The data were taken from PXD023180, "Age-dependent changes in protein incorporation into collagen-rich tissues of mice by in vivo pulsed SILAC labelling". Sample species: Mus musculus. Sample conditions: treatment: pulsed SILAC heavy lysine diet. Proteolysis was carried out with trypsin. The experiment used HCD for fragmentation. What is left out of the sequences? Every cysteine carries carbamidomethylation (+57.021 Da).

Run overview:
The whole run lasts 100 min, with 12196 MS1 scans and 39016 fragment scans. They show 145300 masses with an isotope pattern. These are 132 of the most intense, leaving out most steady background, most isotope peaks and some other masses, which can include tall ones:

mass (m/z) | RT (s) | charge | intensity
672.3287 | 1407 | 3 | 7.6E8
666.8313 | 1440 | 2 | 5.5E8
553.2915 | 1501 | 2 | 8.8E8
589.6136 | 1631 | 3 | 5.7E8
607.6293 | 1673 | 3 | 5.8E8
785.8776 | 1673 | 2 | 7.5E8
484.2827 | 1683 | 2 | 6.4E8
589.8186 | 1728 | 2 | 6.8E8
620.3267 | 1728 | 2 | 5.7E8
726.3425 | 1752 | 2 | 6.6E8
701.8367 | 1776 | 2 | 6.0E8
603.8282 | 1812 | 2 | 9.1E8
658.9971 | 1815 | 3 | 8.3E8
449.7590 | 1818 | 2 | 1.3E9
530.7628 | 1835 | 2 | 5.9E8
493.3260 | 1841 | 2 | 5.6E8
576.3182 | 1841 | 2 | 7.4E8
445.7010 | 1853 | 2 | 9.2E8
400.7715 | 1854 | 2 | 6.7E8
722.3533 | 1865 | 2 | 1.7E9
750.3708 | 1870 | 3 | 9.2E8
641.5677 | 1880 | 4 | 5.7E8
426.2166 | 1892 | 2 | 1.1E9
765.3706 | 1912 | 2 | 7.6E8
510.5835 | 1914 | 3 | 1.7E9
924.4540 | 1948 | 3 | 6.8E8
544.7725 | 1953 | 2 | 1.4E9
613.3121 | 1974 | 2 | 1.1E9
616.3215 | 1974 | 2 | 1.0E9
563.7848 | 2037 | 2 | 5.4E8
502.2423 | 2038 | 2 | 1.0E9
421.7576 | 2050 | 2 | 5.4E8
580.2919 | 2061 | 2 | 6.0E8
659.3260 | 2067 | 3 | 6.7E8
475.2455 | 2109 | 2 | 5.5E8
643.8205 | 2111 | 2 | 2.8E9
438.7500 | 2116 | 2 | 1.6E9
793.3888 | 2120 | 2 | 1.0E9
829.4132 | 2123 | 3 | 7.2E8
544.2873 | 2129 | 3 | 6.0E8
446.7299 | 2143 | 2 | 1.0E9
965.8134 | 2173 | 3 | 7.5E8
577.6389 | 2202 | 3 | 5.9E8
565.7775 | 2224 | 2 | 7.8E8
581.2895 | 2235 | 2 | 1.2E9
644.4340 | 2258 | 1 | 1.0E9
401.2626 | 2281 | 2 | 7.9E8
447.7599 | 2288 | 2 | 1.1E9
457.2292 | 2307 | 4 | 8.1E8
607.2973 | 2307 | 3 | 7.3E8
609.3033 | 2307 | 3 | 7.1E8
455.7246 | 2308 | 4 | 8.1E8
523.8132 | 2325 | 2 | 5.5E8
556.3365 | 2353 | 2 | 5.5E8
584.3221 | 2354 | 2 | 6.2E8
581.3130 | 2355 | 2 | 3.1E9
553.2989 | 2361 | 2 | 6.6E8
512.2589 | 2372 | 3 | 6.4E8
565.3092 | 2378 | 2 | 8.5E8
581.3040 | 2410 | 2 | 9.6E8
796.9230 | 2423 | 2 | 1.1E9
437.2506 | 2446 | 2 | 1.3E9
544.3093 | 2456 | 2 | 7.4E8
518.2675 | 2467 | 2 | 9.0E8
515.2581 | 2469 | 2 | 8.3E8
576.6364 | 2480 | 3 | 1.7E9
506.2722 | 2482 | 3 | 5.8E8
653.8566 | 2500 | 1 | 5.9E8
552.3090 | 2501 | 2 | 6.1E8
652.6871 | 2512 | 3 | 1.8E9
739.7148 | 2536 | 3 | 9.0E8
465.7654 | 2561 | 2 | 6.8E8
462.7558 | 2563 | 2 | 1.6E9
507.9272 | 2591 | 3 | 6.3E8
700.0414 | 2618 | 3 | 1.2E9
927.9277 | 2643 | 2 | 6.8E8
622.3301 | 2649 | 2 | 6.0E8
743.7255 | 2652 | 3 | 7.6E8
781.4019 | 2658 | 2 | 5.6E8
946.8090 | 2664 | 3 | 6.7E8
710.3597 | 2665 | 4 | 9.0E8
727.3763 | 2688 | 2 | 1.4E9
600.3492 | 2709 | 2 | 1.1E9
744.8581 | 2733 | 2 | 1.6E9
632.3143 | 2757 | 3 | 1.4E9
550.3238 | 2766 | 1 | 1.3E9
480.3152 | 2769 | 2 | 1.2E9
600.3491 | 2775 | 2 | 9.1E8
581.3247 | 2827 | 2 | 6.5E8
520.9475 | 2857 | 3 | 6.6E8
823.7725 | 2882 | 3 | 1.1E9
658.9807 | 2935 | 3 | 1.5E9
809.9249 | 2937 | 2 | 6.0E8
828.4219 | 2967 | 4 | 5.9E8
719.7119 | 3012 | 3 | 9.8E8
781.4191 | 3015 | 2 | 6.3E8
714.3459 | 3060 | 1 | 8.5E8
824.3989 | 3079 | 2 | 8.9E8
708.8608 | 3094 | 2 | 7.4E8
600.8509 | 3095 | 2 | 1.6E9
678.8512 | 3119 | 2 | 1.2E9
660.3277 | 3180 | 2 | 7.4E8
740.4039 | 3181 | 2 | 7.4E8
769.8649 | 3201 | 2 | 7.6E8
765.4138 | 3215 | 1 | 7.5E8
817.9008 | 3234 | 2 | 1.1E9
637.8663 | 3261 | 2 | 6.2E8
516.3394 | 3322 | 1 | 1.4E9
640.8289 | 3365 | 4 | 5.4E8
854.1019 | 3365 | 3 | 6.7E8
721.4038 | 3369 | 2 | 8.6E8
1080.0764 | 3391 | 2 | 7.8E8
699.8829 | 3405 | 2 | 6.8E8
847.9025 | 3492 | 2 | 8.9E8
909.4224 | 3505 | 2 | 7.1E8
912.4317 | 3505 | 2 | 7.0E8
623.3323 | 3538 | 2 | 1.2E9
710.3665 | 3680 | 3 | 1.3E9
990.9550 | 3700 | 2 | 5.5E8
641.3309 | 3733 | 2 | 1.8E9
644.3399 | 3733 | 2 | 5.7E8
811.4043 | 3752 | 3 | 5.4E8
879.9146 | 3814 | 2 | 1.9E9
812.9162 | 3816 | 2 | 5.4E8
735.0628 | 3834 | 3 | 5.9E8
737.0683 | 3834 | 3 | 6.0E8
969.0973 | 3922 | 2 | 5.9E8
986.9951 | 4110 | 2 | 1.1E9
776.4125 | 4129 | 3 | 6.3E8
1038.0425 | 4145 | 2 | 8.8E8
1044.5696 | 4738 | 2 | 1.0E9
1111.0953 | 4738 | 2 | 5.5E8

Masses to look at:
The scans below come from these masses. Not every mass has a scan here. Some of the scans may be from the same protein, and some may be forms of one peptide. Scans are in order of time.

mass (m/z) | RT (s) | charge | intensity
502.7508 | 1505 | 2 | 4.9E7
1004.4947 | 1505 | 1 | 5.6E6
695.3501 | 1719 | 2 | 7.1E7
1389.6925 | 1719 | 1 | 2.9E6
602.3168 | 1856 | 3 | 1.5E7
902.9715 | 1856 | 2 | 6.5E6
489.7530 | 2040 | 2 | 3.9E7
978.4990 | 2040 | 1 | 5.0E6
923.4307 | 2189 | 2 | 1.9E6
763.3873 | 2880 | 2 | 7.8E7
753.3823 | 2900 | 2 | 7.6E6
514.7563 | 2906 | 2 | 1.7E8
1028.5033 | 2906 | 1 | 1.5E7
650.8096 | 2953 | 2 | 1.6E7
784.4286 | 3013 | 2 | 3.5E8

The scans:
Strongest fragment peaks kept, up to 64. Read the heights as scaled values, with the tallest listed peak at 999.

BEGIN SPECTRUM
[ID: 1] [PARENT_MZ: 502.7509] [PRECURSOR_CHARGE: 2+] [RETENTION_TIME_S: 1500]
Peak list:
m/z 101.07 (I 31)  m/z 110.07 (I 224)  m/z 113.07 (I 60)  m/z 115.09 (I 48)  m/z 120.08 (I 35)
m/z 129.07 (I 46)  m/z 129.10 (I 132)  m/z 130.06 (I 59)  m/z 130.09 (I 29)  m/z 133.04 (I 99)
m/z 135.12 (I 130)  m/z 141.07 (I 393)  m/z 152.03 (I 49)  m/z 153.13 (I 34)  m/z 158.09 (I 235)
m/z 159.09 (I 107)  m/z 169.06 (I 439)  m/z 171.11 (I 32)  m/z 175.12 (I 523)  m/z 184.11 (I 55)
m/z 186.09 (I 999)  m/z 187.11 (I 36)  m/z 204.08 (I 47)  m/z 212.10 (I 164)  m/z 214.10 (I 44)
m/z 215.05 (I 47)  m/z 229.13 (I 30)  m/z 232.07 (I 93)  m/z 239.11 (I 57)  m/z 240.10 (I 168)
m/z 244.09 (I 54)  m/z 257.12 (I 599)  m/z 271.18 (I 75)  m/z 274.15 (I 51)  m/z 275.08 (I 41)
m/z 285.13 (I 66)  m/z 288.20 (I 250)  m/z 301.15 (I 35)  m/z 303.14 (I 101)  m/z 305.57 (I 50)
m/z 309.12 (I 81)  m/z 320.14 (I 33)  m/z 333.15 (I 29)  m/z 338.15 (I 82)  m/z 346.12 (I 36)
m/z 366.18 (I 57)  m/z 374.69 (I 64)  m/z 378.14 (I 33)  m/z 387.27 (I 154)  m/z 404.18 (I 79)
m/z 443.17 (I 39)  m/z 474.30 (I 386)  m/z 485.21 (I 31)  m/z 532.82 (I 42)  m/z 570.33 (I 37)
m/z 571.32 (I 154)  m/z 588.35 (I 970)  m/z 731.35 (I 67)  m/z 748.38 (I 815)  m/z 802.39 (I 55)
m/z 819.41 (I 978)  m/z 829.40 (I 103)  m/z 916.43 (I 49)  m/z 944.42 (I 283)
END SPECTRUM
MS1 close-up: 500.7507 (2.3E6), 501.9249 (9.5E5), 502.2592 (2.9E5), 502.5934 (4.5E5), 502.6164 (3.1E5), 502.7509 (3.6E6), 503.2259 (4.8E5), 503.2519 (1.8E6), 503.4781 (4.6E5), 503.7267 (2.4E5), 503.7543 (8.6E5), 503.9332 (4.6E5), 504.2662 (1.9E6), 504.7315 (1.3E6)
Assignments: 175.12 (y(1) +R), 288.20 (y(2) +I), 387.27 (y(3) +V), 474.30 (y(4) +S), 588.35 (y(5) +N), 748.38 (y(6) +C), 374.69 (y(6)(2+)), 819.41 (y(7) +A), 186.09 (b(2) +AN), 257.12 (b(3) +A), 271.18 (y(2)-NH3), 570.33 (y(5)-H2O), 571.32 (y(5)-NH3), 731.35 (y(6)-NH3), 366.18 (y(6)-NH3(2+)), 802.39 (y(7)-NH3), 916.43 (y(8)-NH3), 169.06 (b(2)-NH3), 239.11 (b(3)-H2O), 240.10 (b(3)-NH3), 158.09 (a(2)), 229.13 (a(3)), 187.11 (int. SV), 204.08 (int. AC-CO), 232.07 (int. AC), 275.08 (int. CN), 301.15 (int. NSV), 346.12 (int. NAC), 133.04 (immonium C(cam))
Rank 1: ANACNSVIR
Match probability: 0.99
Lower-ranked matches: none close

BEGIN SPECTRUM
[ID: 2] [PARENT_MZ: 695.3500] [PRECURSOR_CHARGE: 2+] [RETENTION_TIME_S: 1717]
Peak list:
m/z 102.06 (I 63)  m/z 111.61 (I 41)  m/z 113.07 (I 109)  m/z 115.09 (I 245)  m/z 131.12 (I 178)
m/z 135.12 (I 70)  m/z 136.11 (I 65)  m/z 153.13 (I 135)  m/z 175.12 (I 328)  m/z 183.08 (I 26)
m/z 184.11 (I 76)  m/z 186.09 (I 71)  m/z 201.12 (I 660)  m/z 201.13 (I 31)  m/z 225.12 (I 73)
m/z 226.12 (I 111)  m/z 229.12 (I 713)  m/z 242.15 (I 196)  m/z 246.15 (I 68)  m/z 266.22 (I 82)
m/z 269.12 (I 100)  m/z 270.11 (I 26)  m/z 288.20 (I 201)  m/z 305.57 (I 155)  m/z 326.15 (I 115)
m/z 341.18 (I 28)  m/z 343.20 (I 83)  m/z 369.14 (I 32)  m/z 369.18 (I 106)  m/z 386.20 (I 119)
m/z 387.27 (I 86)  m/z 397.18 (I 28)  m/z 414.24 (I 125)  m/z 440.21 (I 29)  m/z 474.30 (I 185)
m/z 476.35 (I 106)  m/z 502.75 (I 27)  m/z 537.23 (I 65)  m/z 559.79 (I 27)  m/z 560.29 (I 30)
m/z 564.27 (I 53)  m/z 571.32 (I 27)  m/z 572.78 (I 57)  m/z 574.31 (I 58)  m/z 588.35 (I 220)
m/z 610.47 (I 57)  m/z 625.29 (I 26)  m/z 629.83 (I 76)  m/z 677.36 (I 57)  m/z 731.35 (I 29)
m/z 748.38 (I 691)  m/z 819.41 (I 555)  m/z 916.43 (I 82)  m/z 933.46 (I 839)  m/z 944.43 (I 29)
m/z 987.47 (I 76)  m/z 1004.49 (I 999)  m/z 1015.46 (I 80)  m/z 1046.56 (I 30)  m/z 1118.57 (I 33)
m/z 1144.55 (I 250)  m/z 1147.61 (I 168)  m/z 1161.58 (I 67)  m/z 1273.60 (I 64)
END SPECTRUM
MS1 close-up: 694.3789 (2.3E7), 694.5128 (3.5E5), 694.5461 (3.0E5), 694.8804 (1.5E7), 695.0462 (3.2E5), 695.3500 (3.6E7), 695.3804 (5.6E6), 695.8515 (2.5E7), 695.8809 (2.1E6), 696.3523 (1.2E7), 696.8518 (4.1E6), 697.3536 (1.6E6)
Compared with scan 1, the neutral mass is about 385.20 Da heavier. Recurring here: that scan's y(1), y(2), y(3), y(4), y(5), y(6) and y(7).
Assignments: 175.12 (y(1) +R), 288.20 (y(2) +I), 387.27 (y(3) +V), 474.30 (y(4) +S), 588.35 (y(5) +N), 748.38 (y(6) +C), 819.41 (y(7) +A), 933.46 (y(8) +N), 1004.49 (y(9) +A), 502.75 (y(9)(2+)), 1161.58 (y(10) +R[Deamidated]), 229.12 (b(2) +VE), 386.20 (b(3) +R[Deamidated]), 571.32 (y(5)-NH3), 731.35 (y(6)-NH3), 916.43 (y(8)-NH3), 987.47 (y(9)-NH3), 1144.55 (y(10)-NH3), 572.78 (y(10)-NH3(2+)), 1273.60 (y(11)-NH3), 369.18 (b(3)-NH3), 440.21 (b(4)-NH3), 625.29 (b(6)-NH3), 201.12 (a(2)), 186.09 (int. AN), 414.24 (int. NSVI), 102.06 (immonium E)
Rank 1: VER[Deamidated]ANACNSVIR
Match probability: 0.90
Lower-ranked matches: none close

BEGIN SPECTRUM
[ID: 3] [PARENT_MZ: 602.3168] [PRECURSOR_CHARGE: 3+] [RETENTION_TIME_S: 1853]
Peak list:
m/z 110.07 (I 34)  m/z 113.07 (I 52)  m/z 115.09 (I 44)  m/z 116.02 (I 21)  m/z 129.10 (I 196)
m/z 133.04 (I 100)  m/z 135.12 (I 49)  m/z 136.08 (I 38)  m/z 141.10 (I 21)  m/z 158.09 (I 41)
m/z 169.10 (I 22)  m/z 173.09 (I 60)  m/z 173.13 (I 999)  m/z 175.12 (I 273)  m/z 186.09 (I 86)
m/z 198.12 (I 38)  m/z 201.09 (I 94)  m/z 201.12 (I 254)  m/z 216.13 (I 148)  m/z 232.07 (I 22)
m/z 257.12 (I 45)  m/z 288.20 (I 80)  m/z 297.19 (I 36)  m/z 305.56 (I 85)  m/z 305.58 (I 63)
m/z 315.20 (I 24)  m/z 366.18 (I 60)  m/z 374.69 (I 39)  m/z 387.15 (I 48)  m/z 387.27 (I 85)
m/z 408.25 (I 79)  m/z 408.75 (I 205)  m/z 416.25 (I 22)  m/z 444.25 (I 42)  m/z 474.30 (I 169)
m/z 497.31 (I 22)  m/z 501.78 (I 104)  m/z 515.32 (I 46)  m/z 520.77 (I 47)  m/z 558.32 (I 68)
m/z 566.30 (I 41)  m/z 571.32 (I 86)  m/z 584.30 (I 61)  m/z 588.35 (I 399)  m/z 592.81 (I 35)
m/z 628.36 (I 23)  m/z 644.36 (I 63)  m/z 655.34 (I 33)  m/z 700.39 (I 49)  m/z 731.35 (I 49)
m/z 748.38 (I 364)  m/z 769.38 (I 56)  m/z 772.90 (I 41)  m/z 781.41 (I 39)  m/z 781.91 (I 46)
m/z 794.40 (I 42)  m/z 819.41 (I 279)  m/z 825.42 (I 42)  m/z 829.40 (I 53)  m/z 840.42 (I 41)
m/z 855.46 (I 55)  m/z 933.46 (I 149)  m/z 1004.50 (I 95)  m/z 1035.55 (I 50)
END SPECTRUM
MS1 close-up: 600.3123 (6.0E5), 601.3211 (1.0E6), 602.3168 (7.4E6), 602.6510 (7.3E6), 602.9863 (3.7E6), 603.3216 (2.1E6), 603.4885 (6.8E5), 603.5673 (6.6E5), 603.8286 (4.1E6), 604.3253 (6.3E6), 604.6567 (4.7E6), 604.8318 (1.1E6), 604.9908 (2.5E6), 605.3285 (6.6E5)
Assignments: 175.12 (y(1) +R), 288.20 (y(2) +I), 387.27 (y(3) +V), 474.30 (y(4) +S), 588.35 (y(5) +N), 748.38 (y(6) +C), 374.69 (y(6)(2+)), 819.41 (y(7) +A), 933.46 (y(8) +N), 1004.50 (y(9) +A), 201.12 (b(2) +SL), 416.25 (b(4) +SK), 515.32 (b(5) +V), 644.36 (b(6) +E), 158.09 (y(1)-NH3), 571.32 (y(5)-NH3), 731.35 (y(6)-NH3), 366.18 (y(6)-NH3(2+)), 497.31 (b(5)-H2O), 173.13 (a(2)), 186.09 (int. AN), 198.12 (int. SK-H2O), 216.13 (int. SK), 232.07 (int. AC), 257.12 (int. ANA), 297.19 (int. SKV-H2O), 315.20 (int. SKV), 444.25 (int. SKVE), 133.04 (immonium C(cam))
Rank 1: SLSKVERANACNSVIR as its M+1 isotope
Match probability: 0.50
Lower-ranked matches: SLSKVERAN[Deamidated]ACNSVIR (0.40)

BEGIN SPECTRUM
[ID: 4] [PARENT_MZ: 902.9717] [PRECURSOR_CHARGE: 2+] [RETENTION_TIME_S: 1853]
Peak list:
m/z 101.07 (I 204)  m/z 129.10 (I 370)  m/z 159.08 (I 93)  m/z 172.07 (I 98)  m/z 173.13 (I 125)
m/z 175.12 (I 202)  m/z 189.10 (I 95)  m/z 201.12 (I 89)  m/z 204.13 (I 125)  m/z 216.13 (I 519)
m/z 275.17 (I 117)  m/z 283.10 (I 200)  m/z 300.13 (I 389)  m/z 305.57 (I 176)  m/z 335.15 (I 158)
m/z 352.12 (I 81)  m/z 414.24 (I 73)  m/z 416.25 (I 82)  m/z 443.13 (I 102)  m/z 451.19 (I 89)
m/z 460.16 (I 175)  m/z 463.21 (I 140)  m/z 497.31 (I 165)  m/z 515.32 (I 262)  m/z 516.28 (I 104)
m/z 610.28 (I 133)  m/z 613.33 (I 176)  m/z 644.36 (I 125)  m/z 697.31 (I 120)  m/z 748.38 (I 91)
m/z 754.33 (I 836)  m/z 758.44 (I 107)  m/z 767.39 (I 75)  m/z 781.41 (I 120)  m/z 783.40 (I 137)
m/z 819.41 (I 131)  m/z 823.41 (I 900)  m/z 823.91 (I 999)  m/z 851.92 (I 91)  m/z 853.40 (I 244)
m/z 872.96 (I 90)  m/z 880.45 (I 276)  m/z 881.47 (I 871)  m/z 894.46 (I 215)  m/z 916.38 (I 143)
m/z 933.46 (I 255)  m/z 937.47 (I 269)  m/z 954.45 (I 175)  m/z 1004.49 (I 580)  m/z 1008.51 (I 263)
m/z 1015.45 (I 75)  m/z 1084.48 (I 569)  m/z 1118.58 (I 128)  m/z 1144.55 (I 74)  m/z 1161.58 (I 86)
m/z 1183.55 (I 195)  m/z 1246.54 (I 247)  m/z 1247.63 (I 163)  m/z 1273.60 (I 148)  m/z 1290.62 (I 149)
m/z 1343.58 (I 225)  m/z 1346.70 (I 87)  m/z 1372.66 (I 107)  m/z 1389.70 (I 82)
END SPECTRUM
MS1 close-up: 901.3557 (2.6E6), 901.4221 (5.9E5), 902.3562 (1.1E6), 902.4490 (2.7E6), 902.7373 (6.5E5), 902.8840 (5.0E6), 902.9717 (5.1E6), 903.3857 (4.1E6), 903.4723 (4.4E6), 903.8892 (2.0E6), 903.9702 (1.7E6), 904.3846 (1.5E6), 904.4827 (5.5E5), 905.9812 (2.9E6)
Against scan 2, the neutral mass is about 415.24 Da heavier. Recurring here: that scan's y(1), y(6), y(7), y(8), y(9) and y(10). Moved by the same mass: that scan's b(2) to 644.36 (b(6) here).
Assignments: 175.12 (y(1) +R), 748.38 (y(6)), 819.41 (y(7) +A), 933.46 (y(8) +N), 1004.49 (y(9) +A), 1161.58 (y(10) +R[Deamidated]), 1290.62 (y(11) +E), 1389.70 (y(12) +V), 201.12 (b(2) +SL), 416.25 (b(4) +SK), 515.32 (b(5) +V), 644.36 (b(6) +E), 1144.55 (y(10)-NH3), 1273.60 (y(11)-NH3), 1372.66 (y(12)-NH3), 497.31 (b(5)-H2O), 173.13 (a(2)), 894.46 (prec-NH3(2+)), 414.24 (int. NSVI), 460.16 (int. NACN)
Rank 1: SLSKVER[Deamidated]ANACNSVIR
Match probability: 0.90
Lower-ranked matches: none close

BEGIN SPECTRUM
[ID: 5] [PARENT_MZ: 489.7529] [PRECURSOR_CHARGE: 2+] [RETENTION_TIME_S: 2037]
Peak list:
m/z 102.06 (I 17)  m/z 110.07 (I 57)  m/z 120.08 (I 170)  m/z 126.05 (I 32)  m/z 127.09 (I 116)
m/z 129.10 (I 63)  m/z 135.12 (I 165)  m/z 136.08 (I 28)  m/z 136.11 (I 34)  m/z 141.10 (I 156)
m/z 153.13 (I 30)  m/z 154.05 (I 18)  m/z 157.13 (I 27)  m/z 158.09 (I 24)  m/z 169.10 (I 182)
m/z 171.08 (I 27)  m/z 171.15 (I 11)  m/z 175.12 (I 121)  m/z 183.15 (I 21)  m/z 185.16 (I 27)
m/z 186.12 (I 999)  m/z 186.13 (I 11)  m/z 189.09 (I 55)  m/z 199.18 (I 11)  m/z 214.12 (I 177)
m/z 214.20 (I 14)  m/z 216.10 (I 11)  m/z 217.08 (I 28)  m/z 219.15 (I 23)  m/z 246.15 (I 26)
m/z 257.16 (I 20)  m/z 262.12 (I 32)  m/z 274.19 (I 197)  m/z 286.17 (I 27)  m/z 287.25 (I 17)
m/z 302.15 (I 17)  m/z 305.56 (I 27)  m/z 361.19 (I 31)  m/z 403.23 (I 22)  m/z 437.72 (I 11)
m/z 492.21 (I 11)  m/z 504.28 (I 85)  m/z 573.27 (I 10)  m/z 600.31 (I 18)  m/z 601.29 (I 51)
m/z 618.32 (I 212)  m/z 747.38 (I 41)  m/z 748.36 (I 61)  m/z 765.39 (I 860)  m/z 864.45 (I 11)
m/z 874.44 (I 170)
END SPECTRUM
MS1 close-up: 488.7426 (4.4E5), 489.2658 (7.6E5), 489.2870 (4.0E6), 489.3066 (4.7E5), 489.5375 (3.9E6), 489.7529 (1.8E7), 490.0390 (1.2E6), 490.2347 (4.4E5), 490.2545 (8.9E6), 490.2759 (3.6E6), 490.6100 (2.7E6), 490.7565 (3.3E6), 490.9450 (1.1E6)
Assignments: 175.12 (y(1) +R), 274.19 (y(2) +V), 403.23 (y(3) +E), 504.28 (y(4) +T), 618.32 (y(5) +N), 765.39 (y(6) +F), 864.45 (y(7) +V), 214.12 (b(2) +NV), 361.19 (b(3) +F), 158.09 (y(1)-NH3), 257.16 (y(2)-NH3), 600.31 (y(5)-H2O), 601.29 (y(5)-NH3), 747.38 (y(6)-H2O), 748.36 (y(6)-NH3), 186.12 (a(2)), 216.10 (int. NT), 262.12 (int. FN), 492.21 (int. FNTE), 102.06 (immonium E), 120.08 (immonium F)
Rank 1: NVFNTEVR
Match probability: 0.99
Lower-ranked matches: none close

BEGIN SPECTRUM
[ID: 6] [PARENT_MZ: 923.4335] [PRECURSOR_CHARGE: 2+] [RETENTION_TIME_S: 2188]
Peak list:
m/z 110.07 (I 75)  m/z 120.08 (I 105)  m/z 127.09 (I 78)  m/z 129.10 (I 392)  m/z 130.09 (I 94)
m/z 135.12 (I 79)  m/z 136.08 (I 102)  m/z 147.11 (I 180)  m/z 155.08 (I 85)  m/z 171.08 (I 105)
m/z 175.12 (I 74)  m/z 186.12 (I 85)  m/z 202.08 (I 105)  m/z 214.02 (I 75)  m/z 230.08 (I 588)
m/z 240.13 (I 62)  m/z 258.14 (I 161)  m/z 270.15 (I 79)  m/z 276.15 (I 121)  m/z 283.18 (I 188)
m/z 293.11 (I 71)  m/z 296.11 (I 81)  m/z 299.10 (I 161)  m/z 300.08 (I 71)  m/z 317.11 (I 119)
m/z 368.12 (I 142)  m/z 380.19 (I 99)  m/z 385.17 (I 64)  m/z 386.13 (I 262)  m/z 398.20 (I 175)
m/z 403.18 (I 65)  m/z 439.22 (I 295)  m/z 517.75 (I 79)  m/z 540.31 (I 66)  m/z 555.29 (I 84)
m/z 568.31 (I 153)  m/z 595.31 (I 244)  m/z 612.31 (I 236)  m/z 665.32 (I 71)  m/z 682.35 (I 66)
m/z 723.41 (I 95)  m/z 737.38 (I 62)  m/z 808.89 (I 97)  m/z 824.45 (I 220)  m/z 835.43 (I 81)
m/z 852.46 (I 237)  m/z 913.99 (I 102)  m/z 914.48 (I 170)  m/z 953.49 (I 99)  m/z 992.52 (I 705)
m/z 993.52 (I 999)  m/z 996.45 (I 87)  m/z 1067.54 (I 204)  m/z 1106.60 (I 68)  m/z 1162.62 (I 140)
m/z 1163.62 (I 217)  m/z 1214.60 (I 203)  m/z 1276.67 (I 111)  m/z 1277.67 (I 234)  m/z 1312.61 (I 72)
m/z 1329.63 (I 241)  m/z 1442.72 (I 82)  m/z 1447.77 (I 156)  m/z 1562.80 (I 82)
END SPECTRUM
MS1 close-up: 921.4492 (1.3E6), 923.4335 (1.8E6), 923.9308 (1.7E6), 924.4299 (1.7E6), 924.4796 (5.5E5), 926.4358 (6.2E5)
Assignments: 147.11 (y(1) +K), 276.15 (y(2) +E), 439.22 (y(3) +Y), 595.31 (y(5) +GV), 723.41 (y(6) +K), 824.45 (y(7) +T), 953.49 (y(8) +E), 1067.54 (y(9) +N), 1214.60 (y(10) +F), 1329.63 (y(11) +D), 665.32 (y(11)(2+)), 1442.72 (y(12) +L), 808.89 (y(14)(2+) +SS), 230.08 (b(2) +ND), 317.11 (b(3) +S), 129.10 (y(1)-H2O), 130.09 (y(1)-NH3), 258.14 (y(2)-H2O), 1312.61 (y(11)-NH3), 299.10 (b(3)-H2O), 300.08 (b(3)-NH3), 386.13 (b(4)-H2O), 202.08 (a(2)), 403.18 (int. DSSL), 120.08 (immonium F), 136.08 (immonium Y)
Rank 1: NDSSLDFNETKGVYEK
Match probability: 0.99
Lower-ranked matches: none close

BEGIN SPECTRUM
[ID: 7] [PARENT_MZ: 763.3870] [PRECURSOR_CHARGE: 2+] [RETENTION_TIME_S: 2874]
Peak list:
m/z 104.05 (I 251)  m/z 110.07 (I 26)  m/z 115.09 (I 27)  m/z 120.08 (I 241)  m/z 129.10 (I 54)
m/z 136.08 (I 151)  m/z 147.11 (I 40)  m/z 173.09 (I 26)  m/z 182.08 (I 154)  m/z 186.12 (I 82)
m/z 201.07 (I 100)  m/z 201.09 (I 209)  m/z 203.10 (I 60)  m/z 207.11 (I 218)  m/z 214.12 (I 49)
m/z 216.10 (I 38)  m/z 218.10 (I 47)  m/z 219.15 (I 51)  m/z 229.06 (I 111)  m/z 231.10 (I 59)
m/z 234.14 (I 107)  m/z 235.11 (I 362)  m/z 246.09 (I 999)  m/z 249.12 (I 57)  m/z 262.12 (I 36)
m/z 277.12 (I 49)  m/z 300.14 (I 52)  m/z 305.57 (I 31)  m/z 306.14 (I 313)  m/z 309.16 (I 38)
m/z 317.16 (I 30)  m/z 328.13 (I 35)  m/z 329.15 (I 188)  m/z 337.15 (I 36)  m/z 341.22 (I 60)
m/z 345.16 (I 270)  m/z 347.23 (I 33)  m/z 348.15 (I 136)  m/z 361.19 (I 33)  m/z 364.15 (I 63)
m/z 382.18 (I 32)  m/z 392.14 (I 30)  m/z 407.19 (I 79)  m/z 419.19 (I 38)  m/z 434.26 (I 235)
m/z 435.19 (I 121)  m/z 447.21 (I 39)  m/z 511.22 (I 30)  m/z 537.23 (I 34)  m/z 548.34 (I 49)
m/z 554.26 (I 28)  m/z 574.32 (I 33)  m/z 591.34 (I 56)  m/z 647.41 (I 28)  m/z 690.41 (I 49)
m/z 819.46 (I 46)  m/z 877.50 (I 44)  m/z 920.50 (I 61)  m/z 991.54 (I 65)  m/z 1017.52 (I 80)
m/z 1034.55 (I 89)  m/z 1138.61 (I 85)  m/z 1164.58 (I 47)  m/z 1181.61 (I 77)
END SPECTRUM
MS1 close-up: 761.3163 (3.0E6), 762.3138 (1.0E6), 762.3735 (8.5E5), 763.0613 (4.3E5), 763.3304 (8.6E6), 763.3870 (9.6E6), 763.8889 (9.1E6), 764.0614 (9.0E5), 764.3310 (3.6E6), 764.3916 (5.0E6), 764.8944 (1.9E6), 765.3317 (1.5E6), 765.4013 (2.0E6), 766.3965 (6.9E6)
Assignments: 147.11 (y(1) +K), 234.14 (y(2) +S), 347.23 (y(3) +L), 434.26 (y(4) +S), 591.34 (y(5) +R[Deamidated]), 690.41 (y(6) +V), 819.46 (y(7) +E), 920.50 (y(8) +T), 1034.55 (y(9) +N), 1181.61 (y(10) +F), 246.09 (b(2) +MN), 345.16 (b(3) +V), 129.10 (y(1)-H2O), 574.32 (y(5)-NH3), 1017.52 (y(9)-NH3), 1164.58 (y(10)-NH3), 229.06 (b(2)-NH3), 328.13 (b(3)-NH3), 218.10 (a(2)), 317.16 (a(3)), 186.12 (int. NV-CO), 203.10 (int. TE-CO), 214.12 (int. NV), 216.10 (int. NT), 231.10 (int. TE), 262.12 (int. FN), 361.19 (int. NVF), 104.05 (immonium M), 120.08 (immonium F)
Rank 1: MNVFNTEVR[Deamidated]SLSK
Match probability: 0.90
Lower-ranked matches: none close

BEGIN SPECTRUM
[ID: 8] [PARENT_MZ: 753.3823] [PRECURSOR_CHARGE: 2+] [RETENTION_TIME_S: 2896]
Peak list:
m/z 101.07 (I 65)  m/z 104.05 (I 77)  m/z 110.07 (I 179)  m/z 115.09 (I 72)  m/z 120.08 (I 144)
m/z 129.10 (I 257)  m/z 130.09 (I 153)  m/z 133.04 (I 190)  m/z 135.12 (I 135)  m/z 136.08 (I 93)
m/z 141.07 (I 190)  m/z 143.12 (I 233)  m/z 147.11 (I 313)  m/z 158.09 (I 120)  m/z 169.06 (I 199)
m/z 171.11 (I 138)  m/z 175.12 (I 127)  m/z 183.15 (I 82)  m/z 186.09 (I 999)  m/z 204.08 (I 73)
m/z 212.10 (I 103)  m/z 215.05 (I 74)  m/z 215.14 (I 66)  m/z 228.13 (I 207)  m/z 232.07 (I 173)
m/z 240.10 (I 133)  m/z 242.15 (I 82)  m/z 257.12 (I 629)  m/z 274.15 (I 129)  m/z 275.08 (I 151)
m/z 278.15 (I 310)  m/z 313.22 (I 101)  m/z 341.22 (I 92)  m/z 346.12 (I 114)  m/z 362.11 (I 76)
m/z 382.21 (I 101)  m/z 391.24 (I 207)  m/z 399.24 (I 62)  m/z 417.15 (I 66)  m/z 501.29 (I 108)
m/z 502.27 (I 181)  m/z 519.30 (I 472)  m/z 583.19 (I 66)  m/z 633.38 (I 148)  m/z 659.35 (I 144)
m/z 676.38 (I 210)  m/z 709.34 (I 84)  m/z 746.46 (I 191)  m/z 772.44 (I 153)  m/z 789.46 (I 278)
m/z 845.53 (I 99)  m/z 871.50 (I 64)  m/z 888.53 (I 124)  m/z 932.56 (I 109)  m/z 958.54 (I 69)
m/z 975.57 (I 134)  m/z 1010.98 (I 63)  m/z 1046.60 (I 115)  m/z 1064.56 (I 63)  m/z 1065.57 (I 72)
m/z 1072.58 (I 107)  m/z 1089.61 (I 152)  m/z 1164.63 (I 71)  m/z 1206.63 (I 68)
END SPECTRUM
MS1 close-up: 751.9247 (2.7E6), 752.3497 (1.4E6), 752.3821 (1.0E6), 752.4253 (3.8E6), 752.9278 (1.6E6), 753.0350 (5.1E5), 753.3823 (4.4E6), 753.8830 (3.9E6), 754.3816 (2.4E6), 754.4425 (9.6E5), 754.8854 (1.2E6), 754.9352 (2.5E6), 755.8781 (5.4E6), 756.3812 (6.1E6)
Relative to scan 1, the neutral mass is about 501.26 Da heavier. The peaks in common include that scan's b(2) and b(3). Moved by the same mass: scan 1's y(1) to 676.38 (y(5) here), y(2) to 789.46 (y(6) here), y(3) to 888.53 (y(7) here), y(4) to 975.57 (y(8) here), y(5) to 1089.61 (y(9) here).
Assignments: 147.11 (y(1) +K), 278.15 (y(2) +M), 391.24 (y(3) +L), 519.30 (y(4) +Q), 676.38 (y(5) +R[Deamidated]), 789.46 (y(6) +I), 888.53 (y(7) +V), 975.57 (y(8) +S), 1089.61 (y(9) +N), 186.09 (b(2) +AN), 257.12 (b(3) +A), 417.15 (b(4) +C), 129.10 (y(1)-H2O), 130.09 (y(1)-NH3), 501.29 (y(4)-H2O), 502.27 (y(4)-NH3), 659.35 (y(5)-NH3), 772.44 (y(6)-NH3), 871.50 (y(7)-NH3), 958.54 (y(8)-NH3), 1072.58 (y(9)-NH3), 709.34 (y(12)-NH3(2+)), 169.06 (b(2)-NH3), 240.10 (b(3)-NH3), 158.09 (a(2)), 204.08 (int. AC-CO), 232.07 (int. AC), 242.15 (int. QL), 275.08 (int. CN), 346.12 (int. NAC), 362.11 (int. CNS), 399.24 (int. IR[Deamidated]Q), 101.07 (immonium Q), 104.05 (immonium M), 133.04 (immonium C(cam))
Rank 1: ANACNSVIR[Deamidated]QLMK
Match probability: 0.90
Lower-ranked matches: none close

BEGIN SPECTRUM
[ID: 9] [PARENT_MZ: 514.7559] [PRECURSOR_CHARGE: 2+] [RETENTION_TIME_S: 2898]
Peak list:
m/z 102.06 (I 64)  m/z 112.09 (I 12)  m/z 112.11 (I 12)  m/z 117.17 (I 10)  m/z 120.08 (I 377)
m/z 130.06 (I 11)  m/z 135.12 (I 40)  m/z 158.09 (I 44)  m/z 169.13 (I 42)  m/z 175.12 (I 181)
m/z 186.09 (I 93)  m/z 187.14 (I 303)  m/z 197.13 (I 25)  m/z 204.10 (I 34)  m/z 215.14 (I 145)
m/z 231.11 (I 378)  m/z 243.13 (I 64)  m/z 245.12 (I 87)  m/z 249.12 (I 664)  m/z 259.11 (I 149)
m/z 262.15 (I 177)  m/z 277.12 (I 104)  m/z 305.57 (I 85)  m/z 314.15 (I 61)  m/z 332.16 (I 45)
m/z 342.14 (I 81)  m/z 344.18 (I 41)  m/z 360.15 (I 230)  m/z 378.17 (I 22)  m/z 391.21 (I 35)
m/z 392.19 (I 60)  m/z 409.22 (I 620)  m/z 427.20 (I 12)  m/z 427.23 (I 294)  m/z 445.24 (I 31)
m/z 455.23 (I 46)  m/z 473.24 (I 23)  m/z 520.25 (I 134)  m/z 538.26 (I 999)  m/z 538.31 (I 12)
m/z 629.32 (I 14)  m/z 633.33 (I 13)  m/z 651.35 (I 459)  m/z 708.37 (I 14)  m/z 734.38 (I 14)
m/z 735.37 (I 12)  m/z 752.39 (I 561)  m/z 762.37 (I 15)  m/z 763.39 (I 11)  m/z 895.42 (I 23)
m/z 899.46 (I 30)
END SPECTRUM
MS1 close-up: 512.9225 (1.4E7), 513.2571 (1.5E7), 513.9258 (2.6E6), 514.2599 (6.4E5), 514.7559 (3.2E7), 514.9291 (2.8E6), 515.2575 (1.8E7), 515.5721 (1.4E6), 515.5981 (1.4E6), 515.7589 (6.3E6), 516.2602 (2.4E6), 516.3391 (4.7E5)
Assignments: 175.12 (y(1) +R), 262.15 (y(2) +S), 409.22 (y(3) +F), 538.26 (y(4) +E), 651.35 (y(5) +L), 752.39 (y(6) +T), 899.46 (y(7) +F), 277.12 (b(2) +EF), 378.17 (b(3) +T), 158.09 (y(1)-NH3), 245.12 (y(2)-NH3), 391.21 (y(3)-H2O), 392.19 (y(3)-NH3), 520.25 (y(4)-H2O), 633.33 (y(5)-H2O), 734.38 (y(6)-H2O), 735.37 (y(6)-NH3), 259.11 (b(2)-H2O), 360.15 (b(3)-H2O), 473.24 (b(4)-H2O), 102.06 (a(1)), 249.12 (a(2)), 187.14 (int. TL-CO), 197.13 (int. TL-H2O), 215.14 (int. TL), 243.13 (int. LE), 344.18 (int. TLE), 112.09 (immonium R-NH3), 120.08 (immonium F)
Rank 1: EFTLEFSR
Match probability: 0.99
Lower-ranked matches: none close

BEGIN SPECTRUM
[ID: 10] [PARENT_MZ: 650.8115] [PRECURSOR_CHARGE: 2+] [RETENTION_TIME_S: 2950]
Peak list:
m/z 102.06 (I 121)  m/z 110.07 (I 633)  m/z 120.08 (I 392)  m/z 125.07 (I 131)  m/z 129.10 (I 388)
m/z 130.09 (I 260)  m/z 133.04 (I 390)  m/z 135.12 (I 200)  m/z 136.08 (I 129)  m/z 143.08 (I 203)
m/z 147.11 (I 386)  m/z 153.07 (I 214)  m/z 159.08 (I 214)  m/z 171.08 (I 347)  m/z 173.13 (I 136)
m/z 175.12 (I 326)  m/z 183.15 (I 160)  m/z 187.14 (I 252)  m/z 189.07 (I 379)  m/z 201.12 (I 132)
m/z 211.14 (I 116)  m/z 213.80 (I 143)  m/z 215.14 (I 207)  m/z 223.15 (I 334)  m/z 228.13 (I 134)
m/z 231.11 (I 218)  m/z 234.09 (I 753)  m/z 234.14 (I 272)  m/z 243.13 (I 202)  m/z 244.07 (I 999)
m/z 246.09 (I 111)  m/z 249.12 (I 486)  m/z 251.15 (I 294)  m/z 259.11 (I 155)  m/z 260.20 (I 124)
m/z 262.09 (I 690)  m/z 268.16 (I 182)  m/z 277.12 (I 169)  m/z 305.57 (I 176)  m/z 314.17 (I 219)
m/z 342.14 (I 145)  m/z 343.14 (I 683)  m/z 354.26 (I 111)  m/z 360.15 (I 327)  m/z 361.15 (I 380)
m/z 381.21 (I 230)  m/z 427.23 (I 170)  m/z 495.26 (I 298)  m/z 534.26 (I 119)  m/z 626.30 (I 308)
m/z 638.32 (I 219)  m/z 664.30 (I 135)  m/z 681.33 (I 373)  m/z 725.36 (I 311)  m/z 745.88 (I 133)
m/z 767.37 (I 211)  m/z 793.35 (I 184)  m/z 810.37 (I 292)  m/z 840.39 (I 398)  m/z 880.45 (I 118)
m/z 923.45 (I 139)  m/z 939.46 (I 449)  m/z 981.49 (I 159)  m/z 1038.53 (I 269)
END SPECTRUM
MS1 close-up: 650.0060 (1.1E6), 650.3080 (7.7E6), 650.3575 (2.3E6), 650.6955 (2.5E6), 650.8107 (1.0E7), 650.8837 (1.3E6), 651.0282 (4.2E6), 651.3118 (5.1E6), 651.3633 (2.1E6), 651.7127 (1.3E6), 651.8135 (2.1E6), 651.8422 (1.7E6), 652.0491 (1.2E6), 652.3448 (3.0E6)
Relative to scan 9, this peptide measures about 272.11 Da heavier. The peaks in common include scan 9's b(2) and y(1). Moved by the same mass: that scan's y(2) to 534.26 (y(4) here), y(3) to 681.33 (y(5) here), y(4) to 810.37 (y(6) here), y(5) to 923.45 (y(7) here).
Assignments: 175.12 (y(1) +R), 534.26 (y(4) +SR[Deamidated]D), 681.33 (y(5) +F), 810.37 (y(6) +E), 923.45 (y(7) +L), 277.12 (b(2) +EF), 767.37 (b(6)), 664.30 (y(5)-NH3), 793.35 (y(6)-NH3), 259.11 (b(2)-H2O), 360.15 (b(3)-H2O), 102.06 (a(1)), 249.12 (a(2)), 120.08 (immonium F)
Rank 1: EFTLEFSR[Deamidated]DR
Match probability: 0.80
Lower-ranked matches: EFTLEFSRDR[Deamidated] (0.10)

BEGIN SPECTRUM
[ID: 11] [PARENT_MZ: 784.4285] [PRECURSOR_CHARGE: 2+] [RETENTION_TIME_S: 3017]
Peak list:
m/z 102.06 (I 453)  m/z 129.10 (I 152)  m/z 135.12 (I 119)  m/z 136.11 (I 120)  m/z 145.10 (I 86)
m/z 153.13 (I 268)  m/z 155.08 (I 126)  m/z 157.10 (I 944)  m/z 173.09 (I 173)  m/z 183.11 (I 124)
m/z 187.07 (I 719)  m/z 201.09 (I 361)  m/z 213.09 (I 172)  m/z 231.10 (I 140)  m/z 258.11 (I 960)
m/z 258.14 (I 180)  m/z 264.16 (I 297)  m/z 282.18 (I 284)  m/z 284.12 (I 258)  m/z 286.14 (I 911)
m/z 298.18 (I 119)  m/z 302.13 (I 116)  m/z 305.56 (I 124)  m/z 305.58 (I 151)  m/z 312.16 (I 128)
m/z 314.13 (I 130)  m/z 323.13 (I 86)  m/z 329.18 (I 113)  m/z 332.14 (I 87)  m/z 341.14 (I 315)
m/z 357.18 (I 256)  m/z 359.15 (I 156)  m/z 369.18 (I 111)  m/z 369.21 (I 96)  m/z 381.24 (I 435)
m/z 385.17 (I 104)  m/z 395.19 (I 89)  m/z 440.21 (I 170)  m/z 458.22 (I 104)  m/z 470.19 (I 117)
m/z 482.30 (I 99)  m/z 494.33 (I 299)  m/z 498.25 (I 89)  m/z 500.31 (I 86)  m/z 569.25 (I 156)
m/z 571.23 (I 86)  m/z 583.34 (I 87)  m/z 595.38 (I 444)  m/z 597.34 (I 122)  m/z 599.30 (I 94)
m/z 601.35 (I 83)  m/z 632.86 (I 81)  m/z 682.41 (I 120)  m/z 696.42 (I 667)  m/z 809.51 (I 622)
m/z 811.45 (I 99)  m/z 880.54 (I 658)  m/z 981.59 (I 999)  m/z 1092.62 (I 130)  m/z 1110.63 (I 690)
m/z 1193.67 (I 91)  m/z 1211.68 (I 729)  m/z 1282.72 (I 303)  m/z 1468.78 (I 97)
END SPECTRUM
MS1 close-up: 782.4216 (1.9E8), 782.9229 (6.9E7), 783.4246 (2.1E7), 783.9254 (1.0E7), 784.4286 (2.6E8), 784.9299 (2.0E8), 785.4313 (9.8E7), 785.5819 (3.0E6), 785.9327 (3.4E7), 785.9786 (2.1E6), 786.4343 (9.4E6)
Assignments: 153.13 (y(1) +K[Label:13C(6)]), 282.18 (y(2) +E), 381.24 (y(3) +V), 494.33 (y(4) +L), 595.38 (y(5) +T), 696.42 (y(6) +T), 809.51 (y(7) +L), 880.54 (y(8) +A), 981.59 (y(9) +T), 1110.63 (y(10) +E), 1211.68 (y(11) +T), 1282.72 (y(12) +A), 1468.78 (y(14) +GE), 157.10 (b(2) +VG), 286.14 (b(3) +E), 357.18 (b(4) +A), 458.22 (b(5) +T), 135.12 (y(1)-H2O), 136.11 (y(1)-NH3), 264.16 (y(2)-H2O), 482.30 (y(9)-H2O(2+)), 1092.62 (y(10)-H2O), 1193.67 (y(11)-H2O), 597.34 (y(11)-H2O(2+)), 632.86 (y(12)-H2O(2+)), 440.21 (b(5)-H2O), 569.25 (b(6)-H2O), 129.10 (a(2)), 258.14 (a(3)), 329.18 (a(4)), 145.10 (int. AT-CO), 155.08 (int. AT-H2O), 173.09 (int. AT), 187.07 (int. GE), 201.09 (int. EA), 213.09 (int. TE-H2O), 231.10 (int. TE), 258.11 (int. GEA), 284.12 (int. EAT-H2O), 302.13 (int. EAT), 314.13 (int. TET-H2O), 332.14 (int. TET), 359.15 (int. GEAT), 102.06 (immonium E)
Rank 1: VGEATETALTTLVEK[Label:13C(6)]
Match probability: 0.99
Lower-ranked matches: none close

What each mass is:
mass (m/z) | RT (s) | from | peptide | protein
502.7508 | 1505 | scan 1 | ANACNSVIR | Atp2a1
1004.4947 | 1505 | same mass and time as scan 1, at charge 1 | ANACNSVIR | Atp2a1
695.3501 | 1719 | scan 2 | VER[Deamidated]ANACNSVIR | Atp2a1
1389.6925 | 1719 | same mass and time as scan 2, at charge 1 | VER[Deamidated]ANACNSVIR | Atp2a1
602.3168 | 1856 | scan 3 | SLSKVERANACNSVIR as its M+1 isotope (uncertain) | Atp2a1
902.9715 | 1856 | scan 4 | SLSKVER[Deamidated]ANACNSVIR | Atp2a1
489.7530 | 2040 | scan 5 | NVFNTEVR | Atp2a1
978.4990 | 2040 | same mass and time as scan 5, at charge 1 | NVFNTEVR | Atp2a1
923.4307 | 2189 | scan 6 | NDSSLDFNETKGVYEK | Atp2a1
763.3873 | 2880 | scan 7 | MNVFNTEVR[Deamidated]SLSK | Atp2a1
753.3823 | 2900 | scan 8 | ANACNSVIR[Deamidated]QLMK | Atp2a1
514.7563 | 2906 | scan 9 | EFTLEFSR | Atp2a1 (or a close relative)
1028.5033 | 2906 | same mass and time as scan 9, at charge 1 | EFTLEFSR | Atp2a1 (or a close relative)
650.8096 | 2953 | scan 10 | EFTLEFSR[Deamidated]DR (site uncertain) | Atp2a1 (or a close relative)
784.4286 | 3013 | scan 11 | VGEATETALTTLVEK[Label:13C(6)] | Atp2a1

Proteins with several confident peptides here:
- Scans 1, 2, 3, 4, 5, 6, 7, 8, 9, 10 and 11: 10 peptides of Sarcoplasmic/endoplasmic reticulum calcium ATPase 1 (Atp2a1, Q8R429). These scans cover residues 421-480 and 482-491 of its 994 residues. 2 of the peptides could also come from a close relative.